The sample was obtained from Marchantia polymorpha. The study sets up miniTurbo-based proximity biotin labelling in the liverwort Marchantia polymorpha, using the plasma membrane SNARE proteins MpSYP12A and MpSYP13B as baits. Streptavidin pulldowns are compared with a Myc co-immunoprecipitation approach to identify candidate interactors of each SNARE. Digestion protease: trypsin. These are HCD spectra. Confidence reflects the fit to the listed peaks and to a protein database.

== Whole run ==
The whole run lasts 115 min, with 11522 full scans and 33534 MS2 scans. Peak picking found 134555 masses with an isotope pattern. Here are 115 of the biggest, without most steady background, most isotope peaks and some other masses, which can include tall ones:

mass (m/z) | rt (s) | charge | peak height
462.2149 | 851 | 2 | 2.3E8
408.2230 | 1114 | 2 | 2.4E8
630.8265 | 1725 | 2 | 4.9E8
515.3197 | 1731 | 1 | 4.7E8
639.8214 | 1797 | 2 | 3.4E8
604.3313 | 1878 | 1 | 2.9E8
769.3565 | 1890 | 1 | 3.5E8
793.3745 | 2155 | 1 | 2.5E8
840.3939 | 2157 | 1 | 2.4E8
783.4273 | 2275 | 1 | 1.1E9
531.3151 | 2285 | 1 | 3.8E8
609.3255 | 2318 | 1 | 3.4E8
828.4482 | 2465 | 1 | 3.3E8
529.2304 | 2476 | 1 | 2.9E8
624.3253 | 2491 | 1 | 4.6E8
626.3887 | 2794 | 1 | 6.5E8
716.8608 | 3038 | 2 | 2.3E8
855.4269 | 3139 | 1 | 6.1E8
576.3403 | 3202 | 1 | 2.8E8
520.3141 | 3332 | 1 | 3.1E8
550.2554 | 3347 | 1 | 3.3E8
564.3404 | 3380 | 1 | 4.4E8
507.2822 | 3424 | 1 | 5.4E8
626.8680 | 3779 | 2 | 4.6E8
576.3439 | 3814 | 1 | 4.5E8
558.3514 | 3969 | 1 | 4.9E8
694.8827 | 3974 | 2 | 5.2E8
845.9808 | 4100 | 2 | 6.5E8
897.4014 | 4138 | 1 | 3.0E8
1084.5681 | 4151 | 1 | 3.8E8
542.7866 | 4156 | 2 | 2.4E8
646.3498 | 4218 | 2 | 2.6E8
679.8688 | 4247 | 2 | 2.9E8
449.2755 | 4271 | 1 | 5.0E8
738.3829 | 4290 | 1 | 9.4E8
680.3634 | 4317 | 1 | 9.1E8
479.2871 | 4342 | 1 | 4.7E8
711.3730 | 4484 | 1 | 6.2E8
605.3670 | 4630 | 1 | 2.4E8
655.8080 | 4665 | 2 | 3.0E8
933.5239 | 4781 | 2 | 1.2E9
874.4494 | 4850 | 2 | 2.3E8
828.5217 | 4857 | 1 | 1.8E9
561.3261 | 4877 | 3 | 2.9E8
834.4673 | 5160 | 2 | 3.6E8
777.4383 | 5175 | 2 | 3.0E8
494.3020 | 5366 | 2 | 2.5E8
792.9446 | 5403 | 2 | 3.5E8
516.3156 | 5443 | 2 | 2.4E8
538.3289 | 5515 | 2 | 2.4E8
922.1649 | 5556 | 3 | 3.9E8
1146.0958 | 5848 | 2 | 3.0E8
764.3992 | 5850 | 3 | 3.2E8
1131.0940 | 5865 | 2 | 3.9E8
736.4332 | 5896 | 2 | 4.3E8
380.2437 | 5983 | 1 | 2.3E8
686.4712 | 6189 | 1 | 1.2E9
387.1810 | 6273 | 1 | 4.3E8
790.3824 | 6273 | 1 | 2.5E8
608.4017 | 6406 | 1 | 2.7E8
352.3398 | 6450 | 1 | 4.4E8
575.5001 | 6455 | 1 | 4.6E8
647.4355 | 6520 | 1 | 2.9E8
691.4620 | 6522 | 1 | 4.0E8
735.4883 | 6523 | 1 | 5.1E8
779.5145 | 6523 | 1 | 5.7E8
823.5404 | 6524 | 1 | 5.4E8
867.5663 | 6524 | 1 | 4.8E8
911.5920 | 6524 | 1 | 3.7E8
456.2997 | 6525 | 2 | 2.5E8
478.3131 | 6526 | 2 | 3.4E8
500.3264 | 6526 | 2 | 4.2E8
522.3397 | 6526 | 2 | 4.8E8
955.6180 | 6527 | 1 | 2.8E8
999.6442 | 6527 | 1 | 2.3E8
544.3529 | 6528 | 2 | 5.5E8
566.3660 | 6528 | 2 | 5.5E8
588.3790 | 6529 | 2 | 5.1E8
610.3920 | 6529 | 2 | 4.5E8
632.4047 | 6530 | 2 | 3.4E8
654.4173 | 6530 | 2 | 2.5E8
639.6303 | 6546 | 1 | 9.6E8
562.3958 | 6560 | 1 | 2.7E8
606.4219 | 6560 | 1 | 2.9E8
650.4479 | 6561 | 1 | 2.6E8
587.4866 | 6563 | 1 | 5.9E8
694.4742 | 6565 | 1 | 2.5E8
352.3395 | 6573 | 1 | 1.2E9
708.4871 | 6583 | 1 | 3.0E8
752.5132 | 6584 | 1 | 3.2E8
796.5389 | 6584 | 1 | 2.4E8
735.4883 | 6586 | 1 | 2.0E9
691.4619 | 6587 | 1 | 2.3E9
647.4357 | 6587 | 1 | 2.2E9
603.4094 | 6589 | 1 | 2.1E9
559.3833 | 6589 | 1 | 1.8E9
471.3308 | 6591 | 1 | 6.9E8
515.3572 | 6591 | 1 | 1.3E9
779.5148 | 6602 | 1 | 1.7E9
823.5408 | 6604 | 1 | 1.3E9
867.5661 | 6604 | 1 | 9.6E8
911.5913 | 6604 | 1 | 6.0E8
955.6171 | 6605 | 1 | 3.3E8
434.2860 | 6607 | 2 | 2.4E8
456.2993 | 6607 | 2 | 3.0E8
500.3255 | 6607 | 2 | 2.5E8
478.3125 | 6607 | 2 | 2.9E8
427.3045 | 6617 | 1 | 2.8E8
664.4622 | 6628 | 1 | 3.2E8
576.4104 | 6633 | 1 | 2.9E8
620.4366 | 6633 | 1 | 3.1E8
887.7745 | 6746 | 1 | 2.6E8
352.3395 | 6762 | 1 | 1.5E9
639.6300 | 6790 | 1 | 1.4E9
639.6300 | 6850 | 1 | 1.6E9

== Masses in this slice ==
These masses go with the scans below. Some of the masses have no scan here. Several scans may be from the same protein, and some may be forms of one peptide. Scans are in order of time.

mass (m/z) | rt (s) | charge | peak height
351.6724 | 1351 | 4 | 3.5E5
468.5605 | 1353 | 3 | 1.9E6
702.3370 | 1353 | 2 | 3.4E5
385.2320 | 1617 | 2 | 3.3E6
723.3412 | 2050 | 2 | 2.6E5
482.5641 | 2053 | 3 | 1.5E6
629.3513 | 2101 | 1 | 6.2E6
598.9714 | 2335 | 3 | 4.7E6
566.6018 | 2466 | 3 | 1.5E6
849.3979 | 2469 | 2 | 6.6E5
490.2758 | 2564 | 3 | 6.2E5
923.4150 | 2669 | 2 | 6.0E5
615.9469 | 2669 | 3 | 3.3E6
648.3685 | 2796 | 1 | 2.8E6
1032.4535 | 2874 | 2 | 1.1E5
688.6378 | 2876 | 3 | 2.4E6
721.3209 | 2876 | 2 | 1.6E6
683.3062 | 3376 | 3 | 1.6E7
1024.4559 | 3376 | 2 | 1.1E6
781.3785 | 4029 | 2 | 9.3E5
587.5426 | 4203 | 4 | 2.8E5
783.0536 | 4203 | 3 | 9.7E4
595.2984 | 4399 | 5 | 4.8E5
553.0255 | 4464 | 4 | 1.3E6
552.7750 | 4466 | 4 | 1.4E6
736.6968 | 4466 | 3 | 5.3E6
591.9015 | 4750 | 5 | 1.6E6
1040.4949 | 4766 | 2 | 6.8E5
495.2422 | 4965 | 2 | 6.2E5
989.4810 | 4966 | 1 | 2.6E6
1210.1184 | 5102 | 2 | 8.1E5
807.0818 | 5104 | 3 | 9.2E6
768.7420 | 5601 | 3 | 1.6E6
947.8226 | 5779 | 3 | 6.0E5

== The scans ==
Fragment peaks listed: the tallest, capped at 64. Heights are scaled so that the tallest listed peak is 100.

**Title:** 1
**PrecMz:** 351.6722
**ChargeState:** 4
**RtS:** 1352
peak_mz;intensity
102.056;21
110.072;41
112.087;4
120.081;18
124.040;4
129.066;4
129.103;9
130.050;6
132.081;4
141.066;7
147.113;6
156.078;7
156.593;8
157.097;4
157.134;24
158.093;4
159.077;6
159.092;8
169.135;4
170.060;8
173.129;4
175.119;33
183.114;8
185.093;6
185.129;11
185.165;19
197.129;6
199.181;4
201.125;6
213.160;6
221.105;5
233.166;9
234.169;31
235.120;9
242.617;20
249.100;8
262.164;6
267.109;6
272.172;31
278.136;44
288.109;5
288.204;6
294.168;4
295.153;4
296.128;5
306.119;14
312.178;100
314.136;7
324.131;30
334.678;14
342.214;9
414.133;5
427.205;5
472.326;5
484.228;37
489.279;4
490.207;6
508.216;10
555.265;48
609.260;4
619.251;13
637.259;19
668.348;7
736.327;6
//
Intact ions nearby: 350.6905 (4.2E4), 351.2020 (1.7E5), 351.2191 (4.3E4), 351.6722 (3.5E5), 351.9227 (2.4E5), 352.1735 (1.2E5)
Proposed peptide: GEHPSEVLAGDHR [99%]
Protein: Myb-like domain-containing protein (Mp_1g26740, A0AAF6AUL9)
Fragment annotation: immonium E = 102.056, immonium H = 110.072, immonium R-NH3 = 112.087, int(AG) = 129.066, y2^2+ = 156.593, int(PS-CO) = 157.097, int(LA-CO) = 157.134, y1-NH3 = 158.093, a2 = 159.077, y1 = 175.119, int(PS) = 185.093, int(LA) = 185.129, int(VL-CO) = 185.165, int(VL) = 213.160, int(HP) = 235.120, y4^2+ = 242.617, int(EH-H2O) = 249.100, int(EH) = 267.109, y5^2+ = 278.136, y2-H2O = 294.168, y2-NH3 = 295.153, b3-H2O = 306.119, y2 = 312.178, int(PSE) = 314.136, b3 = 324.131, y6^2+ = 334.678, y3 = 427.205, y4 = 484.228, b5-H2O = 490.207, b5 = 508.216, y5 = 555.265, a6 = 609.260, b6-H2O = 619.251, b6 = 637.259, y6 = 668.348, b7 = 736.327

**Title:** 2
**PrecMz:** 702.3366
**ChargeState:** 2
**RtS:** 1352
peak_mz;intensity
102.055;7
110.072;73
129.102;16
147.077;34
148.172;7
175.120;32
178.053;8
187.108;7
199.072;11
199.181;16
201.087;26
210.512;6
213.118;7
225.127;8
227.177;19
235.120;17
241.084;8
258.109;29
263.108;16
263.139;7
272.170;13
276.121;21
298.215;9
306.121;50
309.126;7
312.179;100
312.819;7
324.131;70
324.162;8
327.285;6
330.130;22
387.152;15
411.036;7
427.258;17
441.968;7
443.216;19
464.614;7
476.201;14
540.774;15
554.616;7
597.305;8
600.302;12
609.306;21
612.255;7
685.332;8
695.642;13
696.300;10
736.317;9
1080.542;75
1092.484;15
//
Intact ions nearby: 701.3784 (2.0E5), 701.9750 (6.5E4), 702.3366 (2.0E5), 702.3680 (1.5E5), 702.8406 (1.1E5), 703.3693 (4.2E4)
Same neutral mass as scan 1, at another charge and at about the same time. Shared peaks include scan 1's b3, b7, y1 and y2.
Proposed peptide: GEHPSEVLAGDHR [90%]
Protein: Myb-like domain-containing protein (Mp_1g26740, A0AAF6AUL9)
Fragment annotation: immonium E = 102.055, immonium H = 110.072, y1 = 175.120, int(HP) = 235.120, b3-H2O = 306.121, y2 = 312.179, b3 = 324.131, y10^2+ = 540.774, y11-H2O^2+ = 600.302, y11^2+ = 609.306, b7 = 736.317, y10 = 1080.542, b11 = 1092.484

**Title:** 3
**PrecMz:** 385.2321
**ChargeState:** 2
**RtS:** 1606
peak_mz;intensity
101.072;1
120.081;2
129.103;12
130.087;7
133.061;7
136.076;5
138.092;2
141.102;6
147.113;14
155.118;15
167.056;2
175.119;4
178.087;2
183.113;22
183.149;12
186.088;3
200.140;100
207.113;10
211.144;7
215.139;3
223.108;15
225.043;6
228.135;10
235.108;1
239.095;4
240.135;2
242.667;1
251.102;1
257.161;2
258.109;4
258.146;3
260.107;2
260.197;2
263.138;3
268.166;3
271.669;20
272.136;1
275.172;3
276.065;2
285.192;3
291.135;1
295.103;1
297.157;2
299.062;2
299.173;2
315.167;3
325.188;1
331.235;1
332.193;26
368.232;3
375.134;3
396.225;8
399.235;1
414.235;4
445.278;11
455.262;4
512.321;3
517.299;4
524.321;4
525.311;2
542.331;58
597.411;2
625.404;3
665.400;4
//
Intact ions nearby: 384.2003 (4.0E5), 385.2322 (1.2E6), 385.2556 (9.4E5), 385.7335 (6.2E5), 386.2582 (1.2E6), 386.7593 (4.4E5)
Proposed peptide: NLPIGQK [99%]
Protein: Myb-like domain-containing protein (Mp_1g26740, A0AAF6AUL9)
Fragment annotation: immonium Q = 101.072, y1-H2O = 129.103, y1-NH3 = 130.087, y1 = 147.113, int(LP-CO) = 183.149, int(GQ) = 186.088, a2 = 200.140, int(LP) = 211.144, b2 = 228.135, y2-H2O = 257.161, y2-NH3 = 258.146, int(PIG) = 268.166, y5^2+ = 271.669, y2 = 275.172, int(IGQ) = 299.173, y3-NH3 = 315.167, b3 = 325.188, y3 = 332.193, int(PIGQ) = 396.225, y4 = 445.278, y5 = 542.331

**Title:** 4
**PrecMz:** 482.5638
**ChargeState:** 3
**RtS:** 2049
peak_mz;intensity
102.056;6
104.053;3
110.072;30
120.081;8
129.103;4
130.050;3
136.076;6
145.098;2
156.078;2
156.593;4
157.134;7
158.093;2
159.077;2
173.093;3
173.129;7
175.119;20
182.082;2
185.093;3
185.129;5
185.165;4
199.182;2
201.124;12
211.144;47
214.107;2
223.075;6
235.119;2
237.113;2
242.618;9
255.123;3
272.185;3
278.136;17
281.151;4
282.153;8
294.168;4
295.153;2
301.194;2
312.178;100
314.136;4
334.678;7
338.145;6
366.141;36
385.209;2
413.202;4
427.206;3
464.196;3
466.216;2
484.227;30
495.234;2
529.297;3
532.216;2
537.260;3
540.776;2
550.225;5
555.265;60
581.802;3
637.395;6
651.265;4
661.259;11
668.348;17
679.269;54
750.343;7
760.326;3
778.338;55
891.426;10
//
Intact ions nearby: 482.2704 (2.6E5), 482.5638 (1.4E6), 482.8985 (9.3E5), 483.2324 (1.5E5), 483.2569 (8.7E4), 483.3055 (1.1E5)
Against scan 1, this peptide measures about 42.01 Da heavier. The peaks in common include scan 1's y2^2+, y3, y4, y4^2+, y5, y5^2+, y6 and y6^2+. Moved by the same mass: that scan's b3 to 366.141, b5 to 550.225, b6 to 679.269, b7 to 778.338.
Proposed peptide: (ac)-GEHPSEVLAGDHR [99%]
Protein: Myb-like domain-containing protein (Mp_1g26740, A0AAF6AUL9)
Fragment annotation: immonium E = 102.056, immonium H = 110.072, y2^2+ = 156.593, int(LA-CO) = 157.134, y1-NH3 = 158.093, y1 = 175.119, int(PS) = 185.093, int(LA) = 185.129, y3^2+ = 214.107, int(HP) = 235.119, y4^2+ = 242.618, y5^2+ = 278.136, y2-H2O = 294.168, y2-NH3 = 295.153, y2 = 312.178, int(PSE) = 314.136, y6^2+ = 334.678, a3 = 338.145, b3 = 366.141, int(PSEV) = 413.202, y3 = 427.206, y4-H2O = 466.216, y4 = 484.227, b5-H2O = 532.216, y10^2+ = 540.776, b5 = 550.225, y5 = 555.265, b6-H2O = 661.259, y6 = 668.348, b6 = 679.269, a7 = 750.343, b7-H2O = 760.326, b7 = 778.338, b8 = 891.426

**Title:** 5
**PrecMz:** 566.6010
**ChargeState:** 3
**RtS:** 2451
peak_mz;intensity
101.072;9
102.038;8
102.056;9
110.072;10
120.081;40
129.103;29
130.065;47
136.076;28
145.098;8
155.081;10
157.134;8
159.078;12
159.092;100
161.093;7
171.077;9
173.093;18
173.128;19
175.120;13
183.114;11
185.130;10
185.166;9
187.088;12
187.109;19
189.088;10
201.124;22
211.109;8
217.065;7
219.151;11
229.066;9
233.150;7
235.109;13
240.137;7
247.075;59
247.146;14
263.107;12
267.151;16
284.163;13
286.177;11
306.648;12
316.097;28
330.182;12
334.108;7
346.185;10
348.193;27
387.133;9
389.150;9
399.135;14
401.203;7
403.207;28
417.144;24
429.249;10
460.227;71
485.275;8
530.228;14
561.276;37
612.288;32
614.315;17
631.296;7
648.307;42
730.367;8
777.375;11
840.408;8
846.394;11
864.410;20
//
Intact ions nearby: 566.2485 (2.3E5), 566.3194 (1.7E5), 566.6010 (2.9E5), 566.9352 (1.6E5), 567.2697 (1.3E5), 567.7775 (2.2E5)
Proposed peptide: KQEVEYSWSTGGGGGR [99%]
Protein: Myb-like domain-containing protein (Mp_1g26740, A0AAF6AUL9)
Fragment annotation: immonium Q = 101.072, immonium E = 102.056, b2-H2O^2+ = 120.081, immonium Y = 136.076, immonium W = 159.092, y1 = 175.120, b2-NH3 = 240.137, y4 = 346.185, y5 = 403.207, y6 = 460.227, b4 = 485.275, y7 = 561.276, b5 = 614.315, y8 = 648.307, b6 = 777.375, b7-H2O = 846.394, b7 = 864.410

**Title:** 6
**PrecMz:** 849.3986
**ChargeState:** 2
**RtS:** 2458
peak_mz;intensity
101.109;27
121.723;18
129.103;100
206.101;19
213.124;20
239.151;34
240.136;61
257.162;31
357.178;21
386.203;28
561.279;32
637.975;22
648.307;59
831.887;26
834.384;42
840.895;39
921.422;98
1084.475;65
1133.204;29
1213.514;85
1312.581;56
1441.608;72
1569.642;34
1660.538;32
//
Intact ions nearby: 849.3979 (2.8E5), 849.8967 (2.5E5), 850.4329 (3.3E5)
Proposed peptide: KQEVEYSWSTGGGGGR [99%]
Protein: Myb-like domain-containing protein (Mp_1g26740, A0AAF6AUL9)
Fragment annotation: a1 = 101.109, b2-H2O = 239.151, b2-NH3 = 240.136, b2 = 257.162, int(QEV) = 357.178, b3 = 386.203, y7 = 561.279, y8 = 648.307, y9 = 834.384, p-NH3^2+ = 840.895, y10 = 921.422, y11 = 1084.475, y12 = 1213.514, y13 = 1312.581, y14 = 1441.608

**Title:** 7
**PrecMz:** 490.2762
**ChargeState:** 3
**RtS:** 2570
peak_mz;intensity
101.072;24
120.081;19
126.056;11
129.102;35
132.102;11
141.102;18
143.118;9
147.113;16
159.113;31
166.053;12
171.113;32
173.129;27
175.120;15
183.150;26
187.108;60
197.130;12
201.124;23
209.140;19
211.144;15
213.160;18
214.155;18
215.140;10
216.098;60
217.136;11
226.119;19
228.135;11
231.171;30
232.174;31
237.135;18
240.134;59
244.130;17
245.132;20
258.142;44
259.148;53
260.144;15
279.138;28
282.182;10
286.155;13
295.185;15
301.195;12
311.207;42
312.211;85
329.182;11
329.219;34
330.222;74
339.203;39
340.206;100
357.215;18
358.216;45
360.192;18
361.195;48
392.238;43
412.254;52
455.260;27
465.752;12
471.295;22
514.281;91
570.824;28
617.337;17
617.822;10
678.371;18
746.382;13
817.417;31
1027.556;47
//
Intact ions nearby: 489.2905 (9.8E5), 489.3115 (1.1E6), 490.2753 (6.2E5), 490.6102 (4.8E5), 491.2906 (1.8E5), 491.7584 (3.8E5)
Proposed peptide: ISQLPLAEGKQER [99%]
Protein: Adenosine kinase (AXG93_48s1130, A0A176VX86)
Fragment annotation: immonium Q = 101.072, a2 = 173.129, y1 = 175.120, b2 = 201.124, b3 = 329.182, y8^2+ = 465.752, y9^2+ = 514.281, y10^2+ = 570.824, y5 = 617.337, y12^2+ = 678.371, y6 = 746.382, y7 = 817.417, y9 = 1027.556

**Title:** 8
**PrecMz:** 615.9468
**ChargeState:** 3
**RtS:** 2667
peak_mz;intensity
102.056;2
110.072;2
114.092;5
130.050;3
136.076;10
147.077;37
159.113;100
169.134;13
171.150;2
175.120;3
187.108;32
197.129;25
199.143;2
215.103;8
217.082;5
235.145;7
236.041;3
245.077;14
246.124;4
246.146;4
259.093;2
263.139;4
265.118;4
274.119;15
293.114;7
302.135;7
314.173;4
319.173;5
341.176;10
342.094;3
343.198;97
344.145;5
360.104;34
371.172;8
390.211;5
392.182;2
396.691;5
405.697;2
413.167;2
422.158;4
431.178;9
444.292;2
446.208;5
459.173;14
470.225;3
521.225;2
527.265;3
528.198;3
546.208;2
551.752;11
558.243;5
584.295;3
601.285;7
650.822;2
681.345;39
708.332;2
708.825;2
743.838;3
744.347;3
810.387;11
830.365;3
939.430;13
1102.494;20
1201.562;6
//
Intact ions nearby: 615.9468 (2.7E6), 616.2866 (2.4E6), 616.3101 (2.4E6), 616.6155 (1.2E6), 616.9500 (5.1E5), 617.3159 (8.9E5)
Proposed peptide: SVDEDVVYEEPGHAGSR [99%]
Protein: Myb-like domain-containing protein (Mp_1g26740, A0AAF6AUL9)
Fragment annotation: immonium E = 102.056, immonium H = 110.072, immonium Y = 136.076, a2 = 159.113, int(VV-CO) = 171.150, y1 = 175.120, b2 = 187.108, int(VV) = 199.143, int(VD) = 215.103, int(DE-CO) = 217.082, int(VY-CO) = 235.145, int(DE) = 245.077, int(EE) = 259.093, int(VY) = 263.139, int(YE-CO) = 265.118, int(YE) = 293.114, b3 = 302.135, int(DVV) = 314.173, y3 = 319.173, y7^2+ = 341.176, int(DED-H2O) = 342.094, int(VDE) = 344.145, int(DED) = 360.104, y4 = 390.211, int(VYE) = 392.182, y8-H2O^2+ = 396.691, y8^2+ = 405.697, b4-H2O = 413.167, int(YEE) = 422.158, b4 = 431.178, int(VDED) = 459.173, int(VYEE) = 521.225, y5 = 527.265, b5-H2O = 528.198, b5 = 546.208, y10^2+ = 551.752, y6 = 584.295, y11^2+ = 601.285, y12^2+ = 650.822, y7 = 681.345, y13^2+ = 708.332, b7 = 744.347, y8 = 810.387, y15^2+ = 830.365, y9 = 939.430, y10 = 1102.494, y11 = 1201.562

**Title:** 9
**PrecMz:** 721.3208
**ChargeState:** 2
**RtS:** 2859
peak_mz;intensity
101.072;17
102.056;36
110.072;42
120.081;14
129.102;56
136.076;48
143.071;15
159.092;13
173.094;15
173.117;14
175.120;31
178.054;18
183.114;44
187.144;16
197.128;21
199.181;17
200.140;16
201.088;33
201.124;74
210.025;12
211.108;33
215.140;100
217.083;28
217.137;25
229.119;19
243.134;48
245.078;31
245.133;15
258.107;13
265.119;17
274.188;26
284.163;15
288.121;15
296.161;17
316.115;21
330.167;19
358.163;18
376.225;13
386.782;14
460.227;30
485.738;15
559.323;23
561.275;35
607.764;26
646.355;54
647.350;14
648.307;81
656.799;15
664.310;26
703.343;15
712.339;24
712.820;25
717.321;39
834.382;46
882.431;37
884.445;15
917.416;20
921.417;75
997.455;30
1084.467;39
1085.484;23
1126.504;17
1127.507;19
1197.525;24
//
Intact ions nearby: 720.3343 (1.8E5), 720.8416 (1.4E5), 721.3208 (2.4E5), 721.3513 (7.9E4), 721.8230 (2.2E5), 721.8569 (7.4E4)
Against scan 5, the neutral mass is about 256.15 Da lighter. Recurring here: that scan's y1, y6, y7 and y8. Shifted by that mass: scan 5's b4 to 229.119 (b2 here), b5 to 358.163 (b3 here).
Proposed peptide: EVEYSWSTGGGGGR [99%]
Protein: Myb-like domain-containing protein (Mp_1g26740, A0AAF6AUL9)
Fragment annotation: a1 = 102.056, immonium Y = 136.076, immonium W = 159.092, y1 = 175.120, a2 = 201.124, b2-H2O = 211.108, b2 = 229.119, a3 = 330.167, b3 = 358.163, y6 = 460.227, y7 = 561.275, y8 = 648.307, y13^2+ = 656.799, y9 = 834.382, y10 = 921.417, y11 = 1084.467

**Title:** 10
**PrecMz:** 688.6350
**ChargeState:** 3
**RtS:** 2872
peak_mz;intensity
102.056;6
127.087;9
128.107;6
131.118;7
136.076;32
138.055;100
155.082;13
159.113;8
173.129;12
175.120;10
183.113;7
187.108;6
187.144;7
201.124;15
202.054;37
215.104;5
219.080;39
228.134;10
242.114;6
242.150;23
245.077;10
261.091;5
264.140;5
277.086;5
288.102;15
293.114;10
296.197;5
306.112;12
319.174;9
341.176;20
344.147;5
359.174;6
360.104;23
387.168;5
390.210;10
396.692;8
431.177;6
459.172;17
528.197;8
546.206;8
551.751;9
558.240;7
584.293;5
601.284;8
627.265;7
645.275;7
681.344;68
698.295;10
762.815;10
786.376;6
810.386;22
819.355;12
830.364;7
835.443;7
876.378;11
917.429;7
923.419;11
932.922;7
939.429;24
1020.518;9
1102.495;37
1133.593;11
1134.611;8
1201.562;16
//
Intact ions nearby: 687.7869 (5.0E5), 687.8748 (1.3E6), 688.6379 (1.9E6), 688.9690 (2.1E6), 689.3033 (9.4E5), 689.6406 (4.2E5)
Relative to scan 8, this peptide measures about 218.06 Da heavier. The peaks in common include scan 8's y7^2+, y8, y9, y10, y10^2+, y11, y11^2+ and y15^2+.
Proposed peptide: AM(ox)SVDEDVVYEEPGHAGSR [99%]
Protein: Myb-like domain-containing protein (Mp_1g26740, A0AAF6AUL9)
Fragment annotation: immonium E = 102.056, immonium Y = 136.076, b2-CH4SO = 155.082, int(SV-CO) = 159.113, y1 = 175.120, int(SV) = 187.108, int(VD) = 215.104, b2 = 219.080, b3-CH4SO = 242.114, int(DE) = 245.077, y5^2+ = 264.140, b3-H2O = 288.102, int(YE) = 293.114, b3 = 306.112, y3 = 319.174, y7^2+ = 341.176, int(VDE) = 344.147, int(DED) = 360.104, b4-H2O = 387.168, y4 = 390.210, y8-H2O^2+ = 396.692, int(SVDE) = 431.177, int(VDED) = 459.172, y10^2+ = 551.751, y6 = 584.293, y11^2+ = 601.284, y7 = 681.344, y8 = 810.386, y15^2+ = 830.364, y17^2+ = 923.419, y9 = 939.429, y10 = 1102.495, y11 = 1201.562

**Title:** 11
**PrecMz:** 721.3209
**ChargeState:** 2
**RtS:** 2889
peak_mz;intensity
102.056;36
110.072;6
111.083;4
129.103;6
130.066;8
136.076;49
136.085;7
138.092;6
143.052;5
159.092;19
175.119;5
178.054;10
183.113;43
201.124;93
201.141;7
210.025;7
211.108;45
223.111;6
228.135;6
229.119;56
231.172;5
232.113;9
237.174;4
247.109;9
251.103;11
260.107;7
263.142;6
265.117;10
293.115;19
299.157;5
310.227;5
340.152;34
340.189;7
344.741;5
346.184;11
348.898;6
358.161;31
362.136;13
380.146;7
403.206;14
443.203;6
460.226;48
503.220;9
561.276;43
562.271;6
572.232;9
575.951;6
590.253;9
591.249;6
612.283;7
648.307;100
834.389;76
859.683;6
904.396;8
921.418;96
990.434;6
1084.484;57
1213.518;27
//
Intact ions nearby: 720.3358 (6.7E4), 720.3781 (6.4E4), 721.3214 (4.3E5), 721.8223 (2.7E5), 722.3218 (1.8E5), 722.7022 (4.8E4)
The same precursor as scan 9. Shared peaks include that scan's b3, y1, y6, y7, y8, y9, y10 and y11.
Proposed peptide: EVEYSWSTGGGGGR [99%]
Protein: Myb-like domain-containing protein (Mp_1g26740, A0AAF6AUL9)
Fragment annotation: a1 = 102.056, immonium Y = 136.076, immonium W = 159.092, y1 = 175.119, a2 = 201.124, b2-H2O = 211.108, b2 = 229.119, int(YS) = 251.103, int(EY-CO) = 265.117, int(EY) = 293.115, b3-H2O = 340.152, y4 = 346.184, b3 = 358.161, int(EYS-H2O) = 362.136, int(EYS) = 380.146, y5 = 403.206, y6-NH3 = 443.203, y6 = 460.226, y7 = 561.276, y8 = 648.307, y9 = 834.389, y10-NH3 = 904.396, y10 = 921.418, y11 = 1084.484, y12 = 1213.518

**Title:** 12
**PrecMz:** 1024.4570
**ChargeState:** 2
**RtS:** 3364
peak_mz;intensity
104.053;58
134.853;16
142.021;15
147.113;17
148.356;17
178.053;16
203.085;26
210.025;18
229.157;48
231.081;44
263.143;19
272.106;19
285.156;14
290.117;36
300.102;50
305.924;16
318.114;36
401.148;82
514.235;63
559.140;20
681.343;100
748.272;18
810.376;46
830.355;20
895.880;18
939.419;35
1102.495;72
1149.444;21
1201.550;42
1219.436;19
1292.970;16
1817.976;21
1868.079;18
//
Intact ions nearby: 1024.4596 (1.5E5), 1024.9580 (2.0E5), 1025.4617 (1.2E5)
Compared with scan 10, the neutral mass is about 15.98 Da lighter. The peaks in common include scan 10's y7, y8, y9, y10, y11 and y15^2+.
Proposed peptide: AMSVDEDVVYEEPGHAGSR [99%]
Protein: Myb-like domain-containing protein (Mp_1g26740, A0AAF6AUL9)
Fragment annotation: immonium M = 104.053, b2 = 203.085, b3-H2O = 272.106, b3 = 290.117, y7 = 681.343, b7 = 748.272, y8 = 810.376, y15^2+ = 830.355, y9 = 939.419, y10 = 1102.495, y11 = 1201.550

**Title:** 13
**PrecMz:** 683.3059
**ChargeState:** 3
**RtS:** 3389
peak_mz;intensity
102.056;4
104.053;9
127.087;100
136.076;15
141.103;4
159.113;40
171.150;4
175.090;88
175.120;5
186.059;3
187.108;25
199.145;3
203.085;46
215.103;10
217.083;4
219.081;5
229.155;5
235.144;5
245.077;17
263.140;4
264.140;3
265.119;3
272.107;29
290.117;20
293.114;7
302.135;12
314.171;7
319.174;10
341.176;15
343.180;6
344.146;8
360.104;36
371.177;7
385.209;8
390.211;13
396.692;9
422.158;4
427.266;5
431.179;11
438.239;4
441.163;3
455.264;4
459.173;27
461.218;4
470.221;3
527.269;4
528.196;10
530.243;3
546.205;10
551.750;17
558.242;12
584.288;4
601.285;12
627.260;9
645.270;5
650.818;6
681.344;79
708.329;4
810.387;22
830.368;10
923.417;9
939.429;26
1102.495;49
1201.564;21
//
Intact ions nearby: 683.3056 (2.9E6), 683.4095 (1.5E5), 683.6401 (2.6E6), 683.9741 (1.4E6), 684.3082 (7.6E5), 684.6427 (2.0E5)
The same neutral mass as scan 12, at another charge and at about the same time. The peaks in common include scan 12's b2, b3, y7, y8, y9, y10, y11 and y15^2+.
Proposed peptide: AMSVDEDVVYEEPGHAGSR [99%]
Protein: Myb-like domain-containing protein (Mp_1g26740, A0AAF6AUL9)
Fragment annotation: immonium E = 102.056, immonium M = 104.053, immonium Y = 136.076, int(SV-CO) = 159.113, int(VV-CO) = 171.150, a2 = 175.090, y1 = 175.120, int(SV) = 187.108, int(VV) = 199.145, b2 = 203.085, int(VD) = 215.103, int(DE-CO) = 217.083, int(MS) = 219.081, int(VY-CO) = 235.144, int(DE) = 245.077, int(VY) = 263.140, y5^2+ = 264.140, int(YE-CO) = 265.119, b3-H2O = 272.107, b3 = 290.117, int(YE) = 293.114, int(SVD) = 302.135, int(DVV) = 314.171, y3 = 319.174, y7^2+ = 341.176, int(VDE) = 344.146, int(DED) = 360.104, b4-H2O = 371.177, y4 = 390.211, y8-H2O^2+ = 396.692, int(YEE) = 422.158, int(SVDE) = 431.179, int(VDED) = 459.173, y9-H2O^2+ = 461.218, y9^2+ = 470.221, y5 = 527.269, y10^2+ = 551.750, y6 = 584.288, y11^2+ = 601.285, y12^2+ = 650.818, y7 = 681.344, y13^2+ = 708.329, y8 = 810.387, y15^2+ = 830.368, y17^2+ = 923.417, y9 = 939.429, y10 = 1102.495, y11 = 1201.564

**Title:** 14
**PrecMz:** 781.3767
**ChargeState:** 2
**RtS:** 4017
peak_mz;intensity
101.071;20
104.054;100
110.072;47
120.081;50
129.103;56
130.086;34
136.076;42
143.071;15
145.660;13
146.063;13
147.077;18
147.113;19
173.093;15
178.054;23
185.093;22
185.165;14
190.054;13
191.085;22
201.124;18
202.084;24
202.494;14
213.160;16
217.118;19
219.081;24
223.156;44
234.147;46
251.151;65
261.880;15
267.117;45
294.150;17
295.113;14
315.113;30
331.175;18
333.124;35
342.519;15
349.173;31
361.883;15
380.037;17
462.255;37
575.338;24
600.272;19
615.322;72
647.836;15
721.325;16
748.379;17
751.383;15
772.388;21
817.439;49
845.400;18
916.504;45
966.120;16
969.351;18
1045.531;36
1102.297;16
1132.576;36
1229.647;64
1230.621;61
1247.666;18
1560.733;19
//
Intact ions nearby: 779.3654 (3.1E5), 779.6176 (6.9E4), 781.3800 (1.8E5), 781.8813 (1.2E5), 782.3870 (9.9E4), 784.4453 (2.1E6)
Proposed peptide: MSNPSEVNQLLDSK [99%]
Protein: Glycine cleavage system H protein (AXG93_1356s1060, A0A176WRY6)
Fragment annotation: immonium Q = 101.071, immonium M = 104.054, y1-H2O = 129.103, y1-NH3 = 130.086, y1 = 147.113, int(PS) = 185.093, a2 = 191.085, int(SN) = 202.084, y2-NH3 = 217.118, b2 = 219.081, y2 = 234.147, b3-H2O = 315.113, b3 = 333.124, y3 = 349.173, y4 = 462.255, y5 = 575.338, y11^2+ = 615.322, p-H2O^2+ = 772.388, y7 = 817.439, y8 = 916.504, y10 = 1132.576, y11 = 1229.647

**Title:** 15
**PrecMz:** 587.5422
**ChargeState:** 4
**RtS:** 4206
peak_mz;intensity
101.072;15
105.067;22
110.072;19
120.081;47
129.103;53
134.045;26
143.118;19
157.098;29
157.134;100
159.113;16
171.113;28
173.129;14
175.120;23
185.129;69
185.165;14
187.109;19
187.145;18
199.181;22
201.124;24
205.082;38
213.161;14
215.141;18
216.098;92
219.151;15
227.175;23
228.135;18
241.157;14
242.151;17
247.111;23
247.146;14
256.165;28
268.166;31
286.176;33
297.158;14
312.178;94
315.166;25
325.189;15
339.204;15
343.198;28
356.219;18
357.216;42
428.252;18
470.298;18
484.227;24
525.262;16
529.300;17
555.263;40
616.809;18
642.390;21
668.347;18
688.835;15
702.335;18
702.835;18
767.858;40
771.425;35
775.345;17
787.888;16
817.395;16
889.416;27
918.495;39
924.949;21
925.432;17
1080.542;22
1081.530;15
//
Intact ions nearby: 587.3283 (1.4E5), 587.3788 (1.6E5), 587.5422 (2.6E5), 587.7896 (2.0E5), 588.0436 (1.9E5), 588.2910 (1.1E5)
Relative to scan 1, this peptide measures about 943.48 Da heavier. Shared peaks include scan 1's y1, y2, y4, y5 and y6.
Proposed peptide: ALSQVAGSVMGEHPSEVLAGDHR [99%]
Protein: Myb-like domain-containing protein (Mp_1g26740, A0AAF6AUL9)
Fragment annotation: immonium Q = 101.072, immonium H = 110.072, a2 = 157.134, y1 = 175.120, b2 = 185.129, int(AGS) = 216.098, int(VAG) = 228.135, int(LAG) = 242.151, int(SQV-H2O) = 297.158, y2 = 312.178, int(SQV) = 315.166, int(LSQV) = 428.252, y4 = 484.227, y5 = 555.263, y6 = 668.347, y13^2+ = 702.335, y13^2+ 13C = 702.835, y14^2+ = 767.858, y15^2+ = 817.395, y17^2+ = 889.416, y18^2+ = 924.949, y10 = 1080.542

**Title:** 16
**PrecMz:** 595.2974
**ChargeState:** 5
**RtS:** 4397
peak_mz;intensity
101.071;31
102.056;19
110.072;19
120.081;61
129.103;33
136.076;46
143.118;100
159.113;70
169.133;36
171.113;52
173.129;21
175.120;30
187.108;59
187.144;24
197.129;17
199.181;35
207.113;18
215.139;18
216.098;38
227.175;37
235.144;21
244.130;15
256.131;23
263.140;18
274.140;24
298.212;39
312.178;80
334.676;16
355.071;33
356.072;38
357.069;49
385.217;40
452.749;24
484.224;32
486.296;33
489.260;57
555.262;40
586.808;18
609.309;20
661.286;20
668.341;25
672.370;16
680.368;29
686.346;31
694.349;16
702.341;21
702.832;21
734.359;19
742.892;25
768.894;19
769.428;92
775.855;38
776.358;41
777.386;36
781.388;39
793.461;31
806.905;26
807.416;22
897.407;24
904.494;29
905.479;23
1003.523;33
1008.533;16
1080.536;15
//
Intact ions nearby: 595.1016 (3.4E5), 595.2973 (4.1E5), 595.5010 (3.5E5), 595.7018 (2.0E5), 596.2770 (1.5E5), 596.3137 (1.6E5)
Proposed peptide: TLSHGLALSQVAGSVM(ox)GEHPSEVLAGDHR at M+1 [55%] or TLSHGLALSQ(deam)VAGSVM(ox)GEHPSEVLAGDHR [30%]
The 1 Da shift has two readings: isotope or deamidation.
Protein: Myb-like domain-containing protein (Mp_1g26740, A0AAF6AUL9)
Fragment annotation under the best match: immonium Q = 101.071, immonium E = 102.056, immonium H = 110.072, y1 = 175.120, a2 = 187.144, b2-H2O = 197.129, b2 = 215.139, int(AGS) = 216.098, int(GSV) = 244.130, int(LAL) = 298.212, y2 = 312.178, y6^2+ = 334.676, y4 = 484.224, y5 = 555.262, y11^2+ = 609.309, y6 = 668.341, b7 = 680.368, y13^2+ = 702.341, y14^2+ = 775.855, y14^2+ 13C = 776.358, b8 = 793.461, y17^2+ = 897.407, b10 = 1008.533, y10 = 1080.536

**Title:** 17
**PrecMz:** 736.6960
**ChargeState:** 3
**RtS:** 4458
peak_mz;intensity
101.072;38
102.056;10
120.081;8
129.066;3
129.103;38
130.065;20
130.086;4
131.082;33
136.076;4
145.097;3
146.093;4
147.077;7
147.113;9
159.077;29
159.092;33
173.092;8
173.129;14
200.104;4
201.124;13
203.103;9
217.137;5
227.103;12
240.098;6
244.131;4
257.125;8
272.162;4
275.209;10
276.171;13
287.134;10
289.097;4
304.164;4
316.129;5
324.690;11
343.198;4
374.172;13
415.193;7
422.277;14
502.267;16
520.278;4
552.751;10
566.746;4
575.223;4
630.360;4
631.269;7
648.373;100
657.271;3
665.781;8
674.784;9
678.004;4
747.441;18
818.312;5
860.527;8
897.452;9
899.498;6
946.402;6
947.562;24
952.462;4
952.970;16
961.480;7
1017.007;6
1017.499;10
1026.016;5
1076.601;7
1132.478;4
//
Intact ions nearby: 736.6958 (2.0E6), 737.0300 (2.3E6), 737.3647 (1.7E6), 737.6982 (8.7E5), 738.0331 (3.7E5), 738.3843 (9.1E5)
Proposed peptide: SAQQC(cam)QDKWESLVPEFKK [99%]
Protein: Myb-like domain-containing protein (Mp_1g26740, A0AAF6AUL9)
Fragment annotation: immonium Q = 101.072, immonium E = 102.056, immonium F = 120.081, y1-H2O = 129.103, y1-NH3 = 130.086, a2 = 131.082, y1 = 147.113, b2 = 159.077, immonium W = 159.092, int(SL-CO) = 173.129, int(AQ) = 200.104, int(SL) = 201.124, int(PE) = 227.103, int(DK) = 244.131, int(QQ) = 257.125, y2 = 275.209, int(FK) = 276.171, b3 = 287.134, int(QC(cam)) = 289.097, int(WE) = 316.129, y5^2+ = 324.690, int(PEF) = 374.172, b4 = 415.193, y3 = 422.277, int(PEFK) = 502.267, b9^2+ = 566.746, b5 = 575.223, y5-H2O = 630.360, b10^2+ = 631.269, y5 = 648.373, b11-H2O^2+ = 665.781, b11^2+ = 674.784, y6 = 747.441, b7 = 818.312, y7 = 860.527, y14^2+ = 897.452, b8 = 946.402, y8 = 947.562, y15-NH3^2+ = 952.970, y15^2+ = 961.480, y9 = 1076.601, b9 = 1132.478

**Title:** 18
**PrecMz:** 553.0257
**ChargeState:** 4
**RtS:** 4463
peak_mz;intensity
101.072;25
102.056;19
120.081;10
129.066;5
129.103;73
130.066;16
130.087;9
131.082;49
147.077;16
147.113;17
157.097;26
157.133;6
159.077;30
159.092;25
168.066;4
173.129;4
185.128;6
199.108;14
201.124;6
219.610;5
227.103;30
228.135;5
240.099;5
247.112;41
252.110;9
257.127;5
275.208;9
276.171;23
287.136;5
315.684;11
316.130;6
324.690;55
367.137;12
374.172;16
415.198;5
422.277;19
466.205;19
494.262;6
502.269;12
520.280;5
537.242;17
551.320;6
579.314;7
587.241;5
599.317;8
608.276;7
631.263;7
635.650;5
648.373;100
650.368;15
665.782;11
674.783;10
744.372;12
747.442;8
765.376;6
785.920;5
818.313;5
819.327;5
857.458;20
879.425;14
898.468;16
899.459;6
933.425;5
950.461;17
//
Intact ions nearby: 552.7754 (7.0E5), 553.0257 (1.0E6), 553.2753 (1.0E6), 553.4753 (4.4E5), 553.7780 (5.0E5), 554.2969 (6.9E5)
Proposed peptide: SAQQC(cam)QDKWESLVPEFKK at M+1 [99%]
Protein: Myb-like domain-containing protein (Mp_1g26740, A0AAF6AUL9)
Fragment annotation: immonium Q = 101.072, immonium E = 102.056, immonium F = 120.081, y1-H2O = 129.103, y1-NH3 = 130.087, a2 = 131.082, y1 = 147.113, b2 = 159.077, immonium W = 159.092, y2 = 275.208, b3 = 287.136, y5-H2O^2+ = 315.684, y5^2+ = 324.690, int(PEF) = 374.172, b4 = 415.198, y3 = 422.277, int(PEFK) = 502.269, y4 = 551.320, b10^2+ = 631.263, y5 = 648.373, b11-H2O^2+ = 665.782, b11^2+ = 674.783, y6 = 747.442, b7 = 818.313

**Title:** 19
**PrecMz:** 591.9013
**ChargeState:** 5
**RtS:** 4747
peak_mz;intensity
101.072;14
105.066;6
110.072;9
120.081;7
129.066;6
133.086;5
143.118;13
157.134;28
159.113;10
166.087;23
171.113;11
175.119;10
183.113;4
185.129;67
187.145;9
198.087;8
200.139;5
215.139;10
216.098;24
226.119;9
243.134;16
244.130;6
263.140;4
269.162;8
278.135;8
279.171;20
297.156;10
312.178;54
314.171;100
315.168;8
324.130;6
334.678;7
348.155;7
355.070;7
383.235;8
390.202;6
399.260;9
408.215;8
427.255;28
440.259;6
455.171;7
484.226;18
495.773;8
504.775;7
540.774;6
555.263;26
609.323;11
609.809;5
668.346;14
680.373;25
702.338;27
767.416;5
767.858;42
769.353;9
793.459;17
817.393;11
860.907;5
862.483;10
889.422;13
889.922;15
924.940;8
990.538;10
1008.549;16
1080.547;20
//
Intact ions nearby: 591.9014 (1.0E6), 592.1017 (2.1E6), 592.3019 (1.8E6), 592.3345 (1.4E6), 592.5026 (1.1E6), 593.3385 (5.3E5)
Compared with scan 15, the neutral mass is about 608.33 Da heavier. Recurring here: that scan's y5, y6, y10, y13^2+, y14^2+, y15^2+, y17^2+ and y18^2+. Shifted by that mass: scan 15's b2 to 793.459 (b8 here).
Proposed peptide: TLSHGLALSQVAGSVMGEHPSEVLAGDHR [99%]
Protein: Myb-like domain-containing protein (Mp_1g26740, A0AAF6AUL9)
Fragment annotation: immonium Q = 101.072, immonium H = 110.072, int(AG) = 129.066, int(GL-CO) = 143.118, int(LA-CO) = 157.134, int(GL) = 171.113, y1 = 175.119, int(LA) = 185.129, a2 = 187.145, int(SQ-H2O) = 198.087, b2 = 215.139, int(SQ) = 216.098, int(GSV-H2O) = 226.119, int(GSV) = 244.130, y5^2+ = 278.135, int(SQV-H2O) = 297.156, y2 = 312.178, int(SQV) = 315.168, int(GEH) = 324.130, y6^2+ = 334.678, int(MGEH) = 455.171, y4 = 484.226, b10-H2O^2+ = 495.773, b10^2+ = 504.775, y10^2+ = 540.774, y5 = 555.263, y6 = 668.346, b7 = 680.373, y13^2+ = 702.338, y7 = 767.416, y14^2+ = 767.858, b8 = 793.459, y15^2+ = 817.393, y16^2+ = 860.907, b9-H2O = 862.483, y17^2+ = 889.422, y17^2+ 13C = 889.922, y18^2+ = 924.940, b10-H2O = 990.538, b10 = 1008.549, y10 = 1080.547

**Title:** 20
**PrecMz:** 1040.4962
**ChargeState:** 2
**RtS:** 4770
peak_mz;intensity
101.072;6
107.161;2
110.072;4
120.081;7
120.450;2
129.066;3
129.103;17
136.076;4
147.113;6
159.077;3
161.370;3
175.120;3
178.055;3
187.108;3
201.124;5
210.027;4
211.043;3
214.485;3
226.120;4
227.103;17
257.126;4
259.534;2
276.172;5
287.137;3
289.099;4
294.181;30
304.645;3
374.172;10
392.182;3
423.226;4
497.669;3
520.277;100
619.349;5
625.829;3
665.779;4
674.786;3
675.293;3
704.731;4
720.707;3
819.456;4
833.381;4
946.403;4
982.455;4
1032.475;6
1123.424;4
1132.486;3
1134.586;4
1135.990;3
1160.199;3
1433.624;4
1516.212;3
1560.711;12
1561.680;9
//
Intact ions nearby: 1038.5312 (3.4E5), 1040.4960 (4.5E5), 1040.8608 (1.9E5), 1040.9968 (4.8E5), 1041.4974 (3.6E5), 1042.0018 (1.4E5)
Relative to scan 17, the neutral mass is about 128.09 Da lighter. The peaks in common include scan 17's b2, b3, b8, b9, b11^2+ and y1. Moved by the same mass: scan 17's y3 to 294.181 (y2 here), y5 to 520.277 (y4 here), y6 to 619.349 (y5 here), y8 to 819.456 (y7 here).
Proposed peptide: SAQQC(cam)QDKWESLVPEFK [99%]
Protein: Myb-like domain-containing protein (Mp_1g26740, A0AAF6AUL9)
Fragment annotation: immonium Q = 101.072, immonium F = 120.081, y1-H2O = 129.103, y1 = 147.113, b2 = 159.077, int(SL) = 201.124, int(PE) = 227.103, int(QQ) = 257.126, y2-H2O = 276.172, b3 = 287.137, int(QC(cam)) = 289.099, y2 = 294.181, int(PEF) = 374.172, y3 = 423.226, y4 = 520.277, y5 = 619.349, b11-H2O^2+ = 665.779, b11^2+ = 674.786, b11^2+ 13C = 675.293, y7 = 819.456, b8 = 946.403, b9 = 1132.486, y9 = 1134.586, b13 = 1560.711

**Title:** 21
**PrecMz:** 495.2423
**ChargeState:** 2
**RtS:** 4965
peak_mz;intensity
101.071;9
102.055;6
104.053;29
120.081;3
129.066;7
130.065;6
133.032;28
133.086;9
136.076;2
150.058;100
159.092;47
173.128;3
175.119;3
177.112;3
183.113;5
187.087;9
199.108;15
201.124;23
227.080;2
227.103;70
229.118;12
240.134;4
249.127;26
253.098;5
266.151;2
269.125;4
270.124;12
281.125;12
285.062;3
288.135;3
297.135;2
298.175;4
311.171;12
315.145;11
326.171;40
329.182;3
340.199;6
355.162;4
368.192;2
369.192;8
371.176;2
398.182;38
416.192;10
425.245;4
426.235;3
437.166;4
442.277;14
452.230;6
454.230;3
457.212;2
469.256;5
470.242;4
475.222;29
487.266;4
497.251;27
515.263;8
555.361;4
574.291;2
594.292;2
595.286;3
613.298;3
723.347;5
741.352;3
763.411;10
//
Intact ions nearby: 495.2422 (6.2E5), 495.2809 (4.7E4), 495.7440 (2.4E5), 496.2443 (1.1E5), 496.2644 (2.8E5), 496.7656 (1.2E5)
Proposed peptide: GAWTVPEVM [99%]
Protein: Myb-like domain-containing protein (Mp_1g26740, A0AAF6AUL9)
Fragment annotation: a2 = 101.071, immonium E = 102.055, immonium M = 104.053, b2 = 129.066, y1 = 150.058, immonium W = 159.092, int(TV-CO) = 173.128, int(TV-H2O) = 183.113, int(PE-CO) = 199.108, int(TV) = 201.124, int(PE) = 227.103, int(EV) = 229.118, y2 = 249.127, int(WT-H2O) = 270.124, int(WT) = 288.135, b3-H2O = 297.135, int(TVP) = 298.175, b3 = 315.145, int(VPE) = 326.171, b4-H2O = 398.182, b4 = 416.192, y4-H2O = 457.212, y4 = 475.222, a5 = 487.266, b5-H2O = 497.251, b5 = 515.263, y5 = 574.291, b7-H2O = 723.347, b7 = 741.352

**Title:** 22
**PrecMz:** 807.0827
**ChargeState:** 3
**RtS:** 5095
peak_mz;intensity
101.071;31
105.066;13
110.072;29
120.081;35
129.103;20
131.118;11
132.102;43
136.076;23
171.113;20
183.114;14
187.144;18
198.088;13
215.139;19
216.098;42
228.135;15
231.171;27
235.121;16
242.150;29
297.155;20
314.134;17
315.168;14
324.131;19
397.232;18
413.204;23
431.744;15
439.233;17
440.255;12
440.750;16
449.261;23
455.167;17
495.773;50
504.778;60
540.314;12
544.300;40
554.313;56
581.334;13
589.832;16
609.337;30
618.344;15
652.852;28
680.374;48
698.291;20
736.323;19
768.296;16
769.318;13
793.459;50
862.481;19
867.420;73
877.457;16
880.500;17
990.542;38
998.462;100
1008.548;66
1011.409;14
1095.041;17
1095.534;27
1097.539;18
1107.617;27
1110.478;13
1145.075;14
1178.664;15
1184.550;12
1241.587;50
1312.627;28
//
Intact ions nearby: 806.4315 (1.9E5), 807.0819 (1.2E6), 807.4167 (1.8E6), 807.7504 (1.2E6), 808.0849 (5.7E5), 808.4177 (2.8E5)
Relative to scan 19, the neutral mass is about 536.24 Da lighter. The peaks in common include scan 19's b2, b7, b8, b10 and b10^2+. Moved by the same mass: that scan's y6 to 132.102 (y1 here), y7 to 231.171 (y2 here), y10 to 544.300 (y5 here).
Proposed peptide: TLSHGLALSQVAGSVMGEHPSEVL [99%]
Protein: Myb-like domain-containing protein (Mp_1g26740, A0AAF6AUL9)
Fragment annotation: immonium Q = 101.071, immonium H = 110.072, y1 = 132.102, int(GL) = 171.113, a2 = 187.144, int(SQ-H2O) = 198.088, b2 = 215.139, int(SQ) = 216.098, int(QV) = 228.135, y2 = 231.171, int(HP) = 235.121, int(GLA) = 242.150, int(SQV-H2O) = 297.155, int(PSE) = 314.134, int(SQV) = 315.168, int(GEH) = 324.131, b8^2+ = 397.232, int(PSEV) = 413.204, b9-H2O^2+ = 431.744, b4 = 439.233, b9^2+ = 440.750, b10-H2O^2+ = 495.773, b10^2+ = 504.778, y5 = 544.300, b11^2+ = 554.313, b12^2+ = 589.832, b6 = 609.337, b13^2+ = 618.344, b14-H2O^2+ = 652.852, b7 = 680.374, b8 = 793.459, b9-H2O = 862.481, y8 = 867.420, b10-H2O = 990.542, y9 = 998.462, b10 = 1008.548, b22^2+ = 1095.041, b22^2+ 13C = 1095.534, y10 = 1097.539, b11 = 1107.617, b12 = 1178.664, y12 = 1241.587, y13 = 1312.627

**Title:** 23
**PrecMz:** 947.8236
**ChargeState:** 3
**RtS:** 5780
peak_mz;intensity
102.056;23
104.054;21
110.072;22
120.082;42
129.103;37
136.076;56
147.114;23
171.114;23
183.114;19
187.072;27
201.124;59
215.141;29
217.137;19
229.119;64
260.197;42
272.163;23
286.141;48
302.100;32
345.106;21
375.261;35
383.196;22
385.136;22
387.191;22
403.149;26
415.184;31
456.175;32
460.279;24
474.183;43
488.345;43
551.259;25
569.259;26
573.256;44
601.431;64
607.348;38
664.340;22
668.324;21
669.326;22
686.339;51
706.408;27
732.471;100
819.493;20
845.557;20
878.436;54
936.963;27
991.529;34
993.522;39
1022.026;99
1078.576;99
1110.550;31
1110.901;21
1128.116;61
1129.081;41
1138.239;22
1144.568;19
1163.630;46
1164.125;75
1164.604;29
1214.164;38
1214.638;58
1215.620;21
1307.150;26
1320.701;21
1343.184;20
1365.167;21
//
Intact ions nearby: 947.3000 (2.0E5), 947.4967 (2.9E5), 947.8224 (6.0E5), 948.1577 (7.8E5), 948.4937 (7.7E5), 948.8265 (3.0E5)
Proposed peptide: IDGETAVIGITDHAQSELGDIVFAEIK [99%]
Protein: Glycine cleavage system H protein (AXG93_1356s1060, A0A176WRY6)
Fragment annotation: immonium E = 102.056, immonium H = 110.072, immonium F = 120.082, y1-H2O = 129.103, y1 = 147.114, int(AV) = 171.114, int(GE) = 187.072, a2 = 201.124, int(IT) = 215.141, b2 = 229.119, y2 = 260.197, int(TAV) = 272.163, b3 = 286.141, int(DGE) = 302.100, a4 = 387.191, int(DGET) = 403.149, b4 = 415.184, y4 = 460.279, b6-H2O = 569.259, y5 = 607.348, b7-H2O = 668.324, b7 = 686.339, y6 = 706.408, y7 = 819.493, y17^2+ = 936.963, y9 = 991.529, y18^2+ = 993.522, y19^2+ = 1022.026, y20^2+ = 1078.576, y21^2+ = 1128.116, y22^2+ = 1163.630, y22^2+ 13C = 1164.125, y23^2+ = 1214.164, y25^2+ = 1307.150, y12 = 1320.701

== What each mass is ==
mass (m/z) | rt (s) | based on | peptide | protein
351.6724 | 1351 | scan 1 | GEHPSEVLAGDHR | Myb-like domain-containing protein (A0AAF6AUL9)
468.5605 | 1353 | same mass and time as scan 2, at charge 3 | GEHPSEVLAGDHR | Myb-like domain-containing protein (A0AAF6AUL9)
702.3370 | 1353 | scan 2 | GEHPSEVLAGDHR | Myb-like domain-containing protein (A0AAF6AUL9)
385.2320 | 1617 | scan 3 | NLPIGQK | Myb-like domain-containing protein (A0AAF6AUL9)
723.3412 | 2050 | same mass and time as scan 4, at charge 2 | (ac)-GEHPSEVLAGDHR | Myb-like domain-containing protein (A0AAF6AUL9)
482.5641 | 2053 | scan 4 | (ac)-GEHPSEVLAGDHR | Myb-like domain-containing protein (A0AAF6AUL9)
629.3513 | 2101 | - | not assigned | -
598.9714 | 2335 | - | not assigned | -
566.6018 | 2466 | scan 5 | KQEVEYSWSTGGGGGR | Myb-like domain-containing protein (A0AAF6AUL9)
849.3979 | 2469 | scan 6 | KQEVEYSWSTGGGGGR | Myb-like domain-containing protein (A0AAF6AUL9)
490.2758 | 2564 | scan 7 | ISQLPLAEGKQER | Adenosine kinase (A0A176VX86)
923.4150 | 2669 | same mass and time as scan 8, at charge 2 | SVDEDVVYEEPGHAGSR | Myb-like domain-containing protein (A0AAF6AUL9)
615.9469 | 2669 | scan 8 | SVDEDVVYEEPGHAGSR | Myb-like domain-containing protein (A0AAF6AUL9)
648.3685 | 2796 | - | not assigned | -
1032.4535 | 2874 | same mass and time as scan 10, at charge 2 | AM(ox)SVDEDVVYEEPGHAGSR | Myb-like domain-containing protein (A0AAF6AUL9)
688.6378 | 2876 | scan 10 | AM(ox)SVDEDVVYEEPGHAGSR | Myb-like domain-containing protein (A0AAF6AUL9)
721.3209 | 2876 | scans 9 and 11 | EVEYSWSTGGGGGR | Myb-like domain-containing protein (A0AAF6AUL9)
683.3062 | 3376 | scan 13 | AMSVDEDVVYEEPGHAGSR | Myb-like domain-containing protein (A0AAF6AUL9)
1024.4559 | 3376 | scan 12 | AMSVDEDVVYEEPGHAGSR | Myb-like domain-containing protein (A0AAF6AUL9)
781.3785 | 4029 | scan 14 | MSNPSEVNQLLDSK | Glycine cleavage system H protein (A0A176WRY6)
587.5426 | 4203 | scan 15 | ALSQVAGSVMGEHPSEVLAGDHR | Myb-like domain-containing protein (A0AAF6AUL9)
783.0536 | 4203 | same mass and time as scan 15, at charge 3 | ALSQVAGSVMGEHPSEVLAGDHR | Myb-like domain-containing protein (A0AAF6AUL9)
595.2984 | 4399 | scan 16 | TLSHGLALSQVAGSVM(ox)GEHPSEVLAGDHR at M+1 (uncertain) | Myb-like domain-containing protein (A0AAF6AUL9)
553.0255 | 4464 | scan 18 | SAQQC(cam)QDKWESLVPEFKK at M+1 | Myb-like domain-containing protein (A0AAF6AUL9)
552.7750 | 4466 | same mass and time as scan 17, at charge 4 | SAQQC(cam)QDKWESLVPEFKK | Myb-like domain-containing protein (A0AAF6AUL9)
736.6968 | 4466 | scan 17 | SAQQC(cam)QDKWESLVPEFKK | Myb-like domain-containing protein (A0AAF6AUL9)
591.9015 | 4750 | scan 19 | TLSHGLALSQVAGSVMGEHPSEVLAGDHR | Myb-like domain-containing protein (A0AAF6AUL9)
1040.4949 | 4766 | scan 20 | SAQQC(cam)QDKWESLVPEFK | Myb-like domain-containing protein (A0AAF6AUL9)
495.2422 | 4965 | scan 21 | GAWTVPEVM | Myb-like domain-containing protein (A0AAF6AUL9)
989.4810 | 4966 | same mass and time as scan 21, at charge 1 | GAWTVPEVM | Myb-like domain-containing protein (A0AAF6AUL9)
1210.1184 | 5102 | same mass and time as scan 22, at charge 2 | TLSHGLALSQVAGSVMGEHPSEVL | Myb-like domain-containing protein (A0AAF6AUL9)
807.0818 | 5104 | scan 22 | TLSHGLALSQVAGSVMGEHPSEVL | Myb-like domain-containing protein (A0AAF6AUL9)
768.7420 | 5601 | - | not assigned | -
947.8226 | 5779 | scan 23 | IDGETAVIGITDHAQSELGDIVFAEIK | Glycine cleavage system H protein (A0A176WRY6)

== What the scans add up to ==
- Scans 1, 2, 3, 4, 5, 6, 8, 9, 10, 11, 12, 13, 15, 16, 17, 18, 19, 20, 21 and 22: 12 peptides of Myb-like domain-containing protein (Mp_1g26740, A0AAF6AUL9). These scans cover residues 18-81, 89-97, 141-158 and 165-171 of its 352 residues.
- Scans 14 and 23: 2 peptides of Glycine cleavage system H protein (AXG93_1356s1060, A0A176WRY6). These scans cover residues 53-79 and 141-154 of its 165 residues.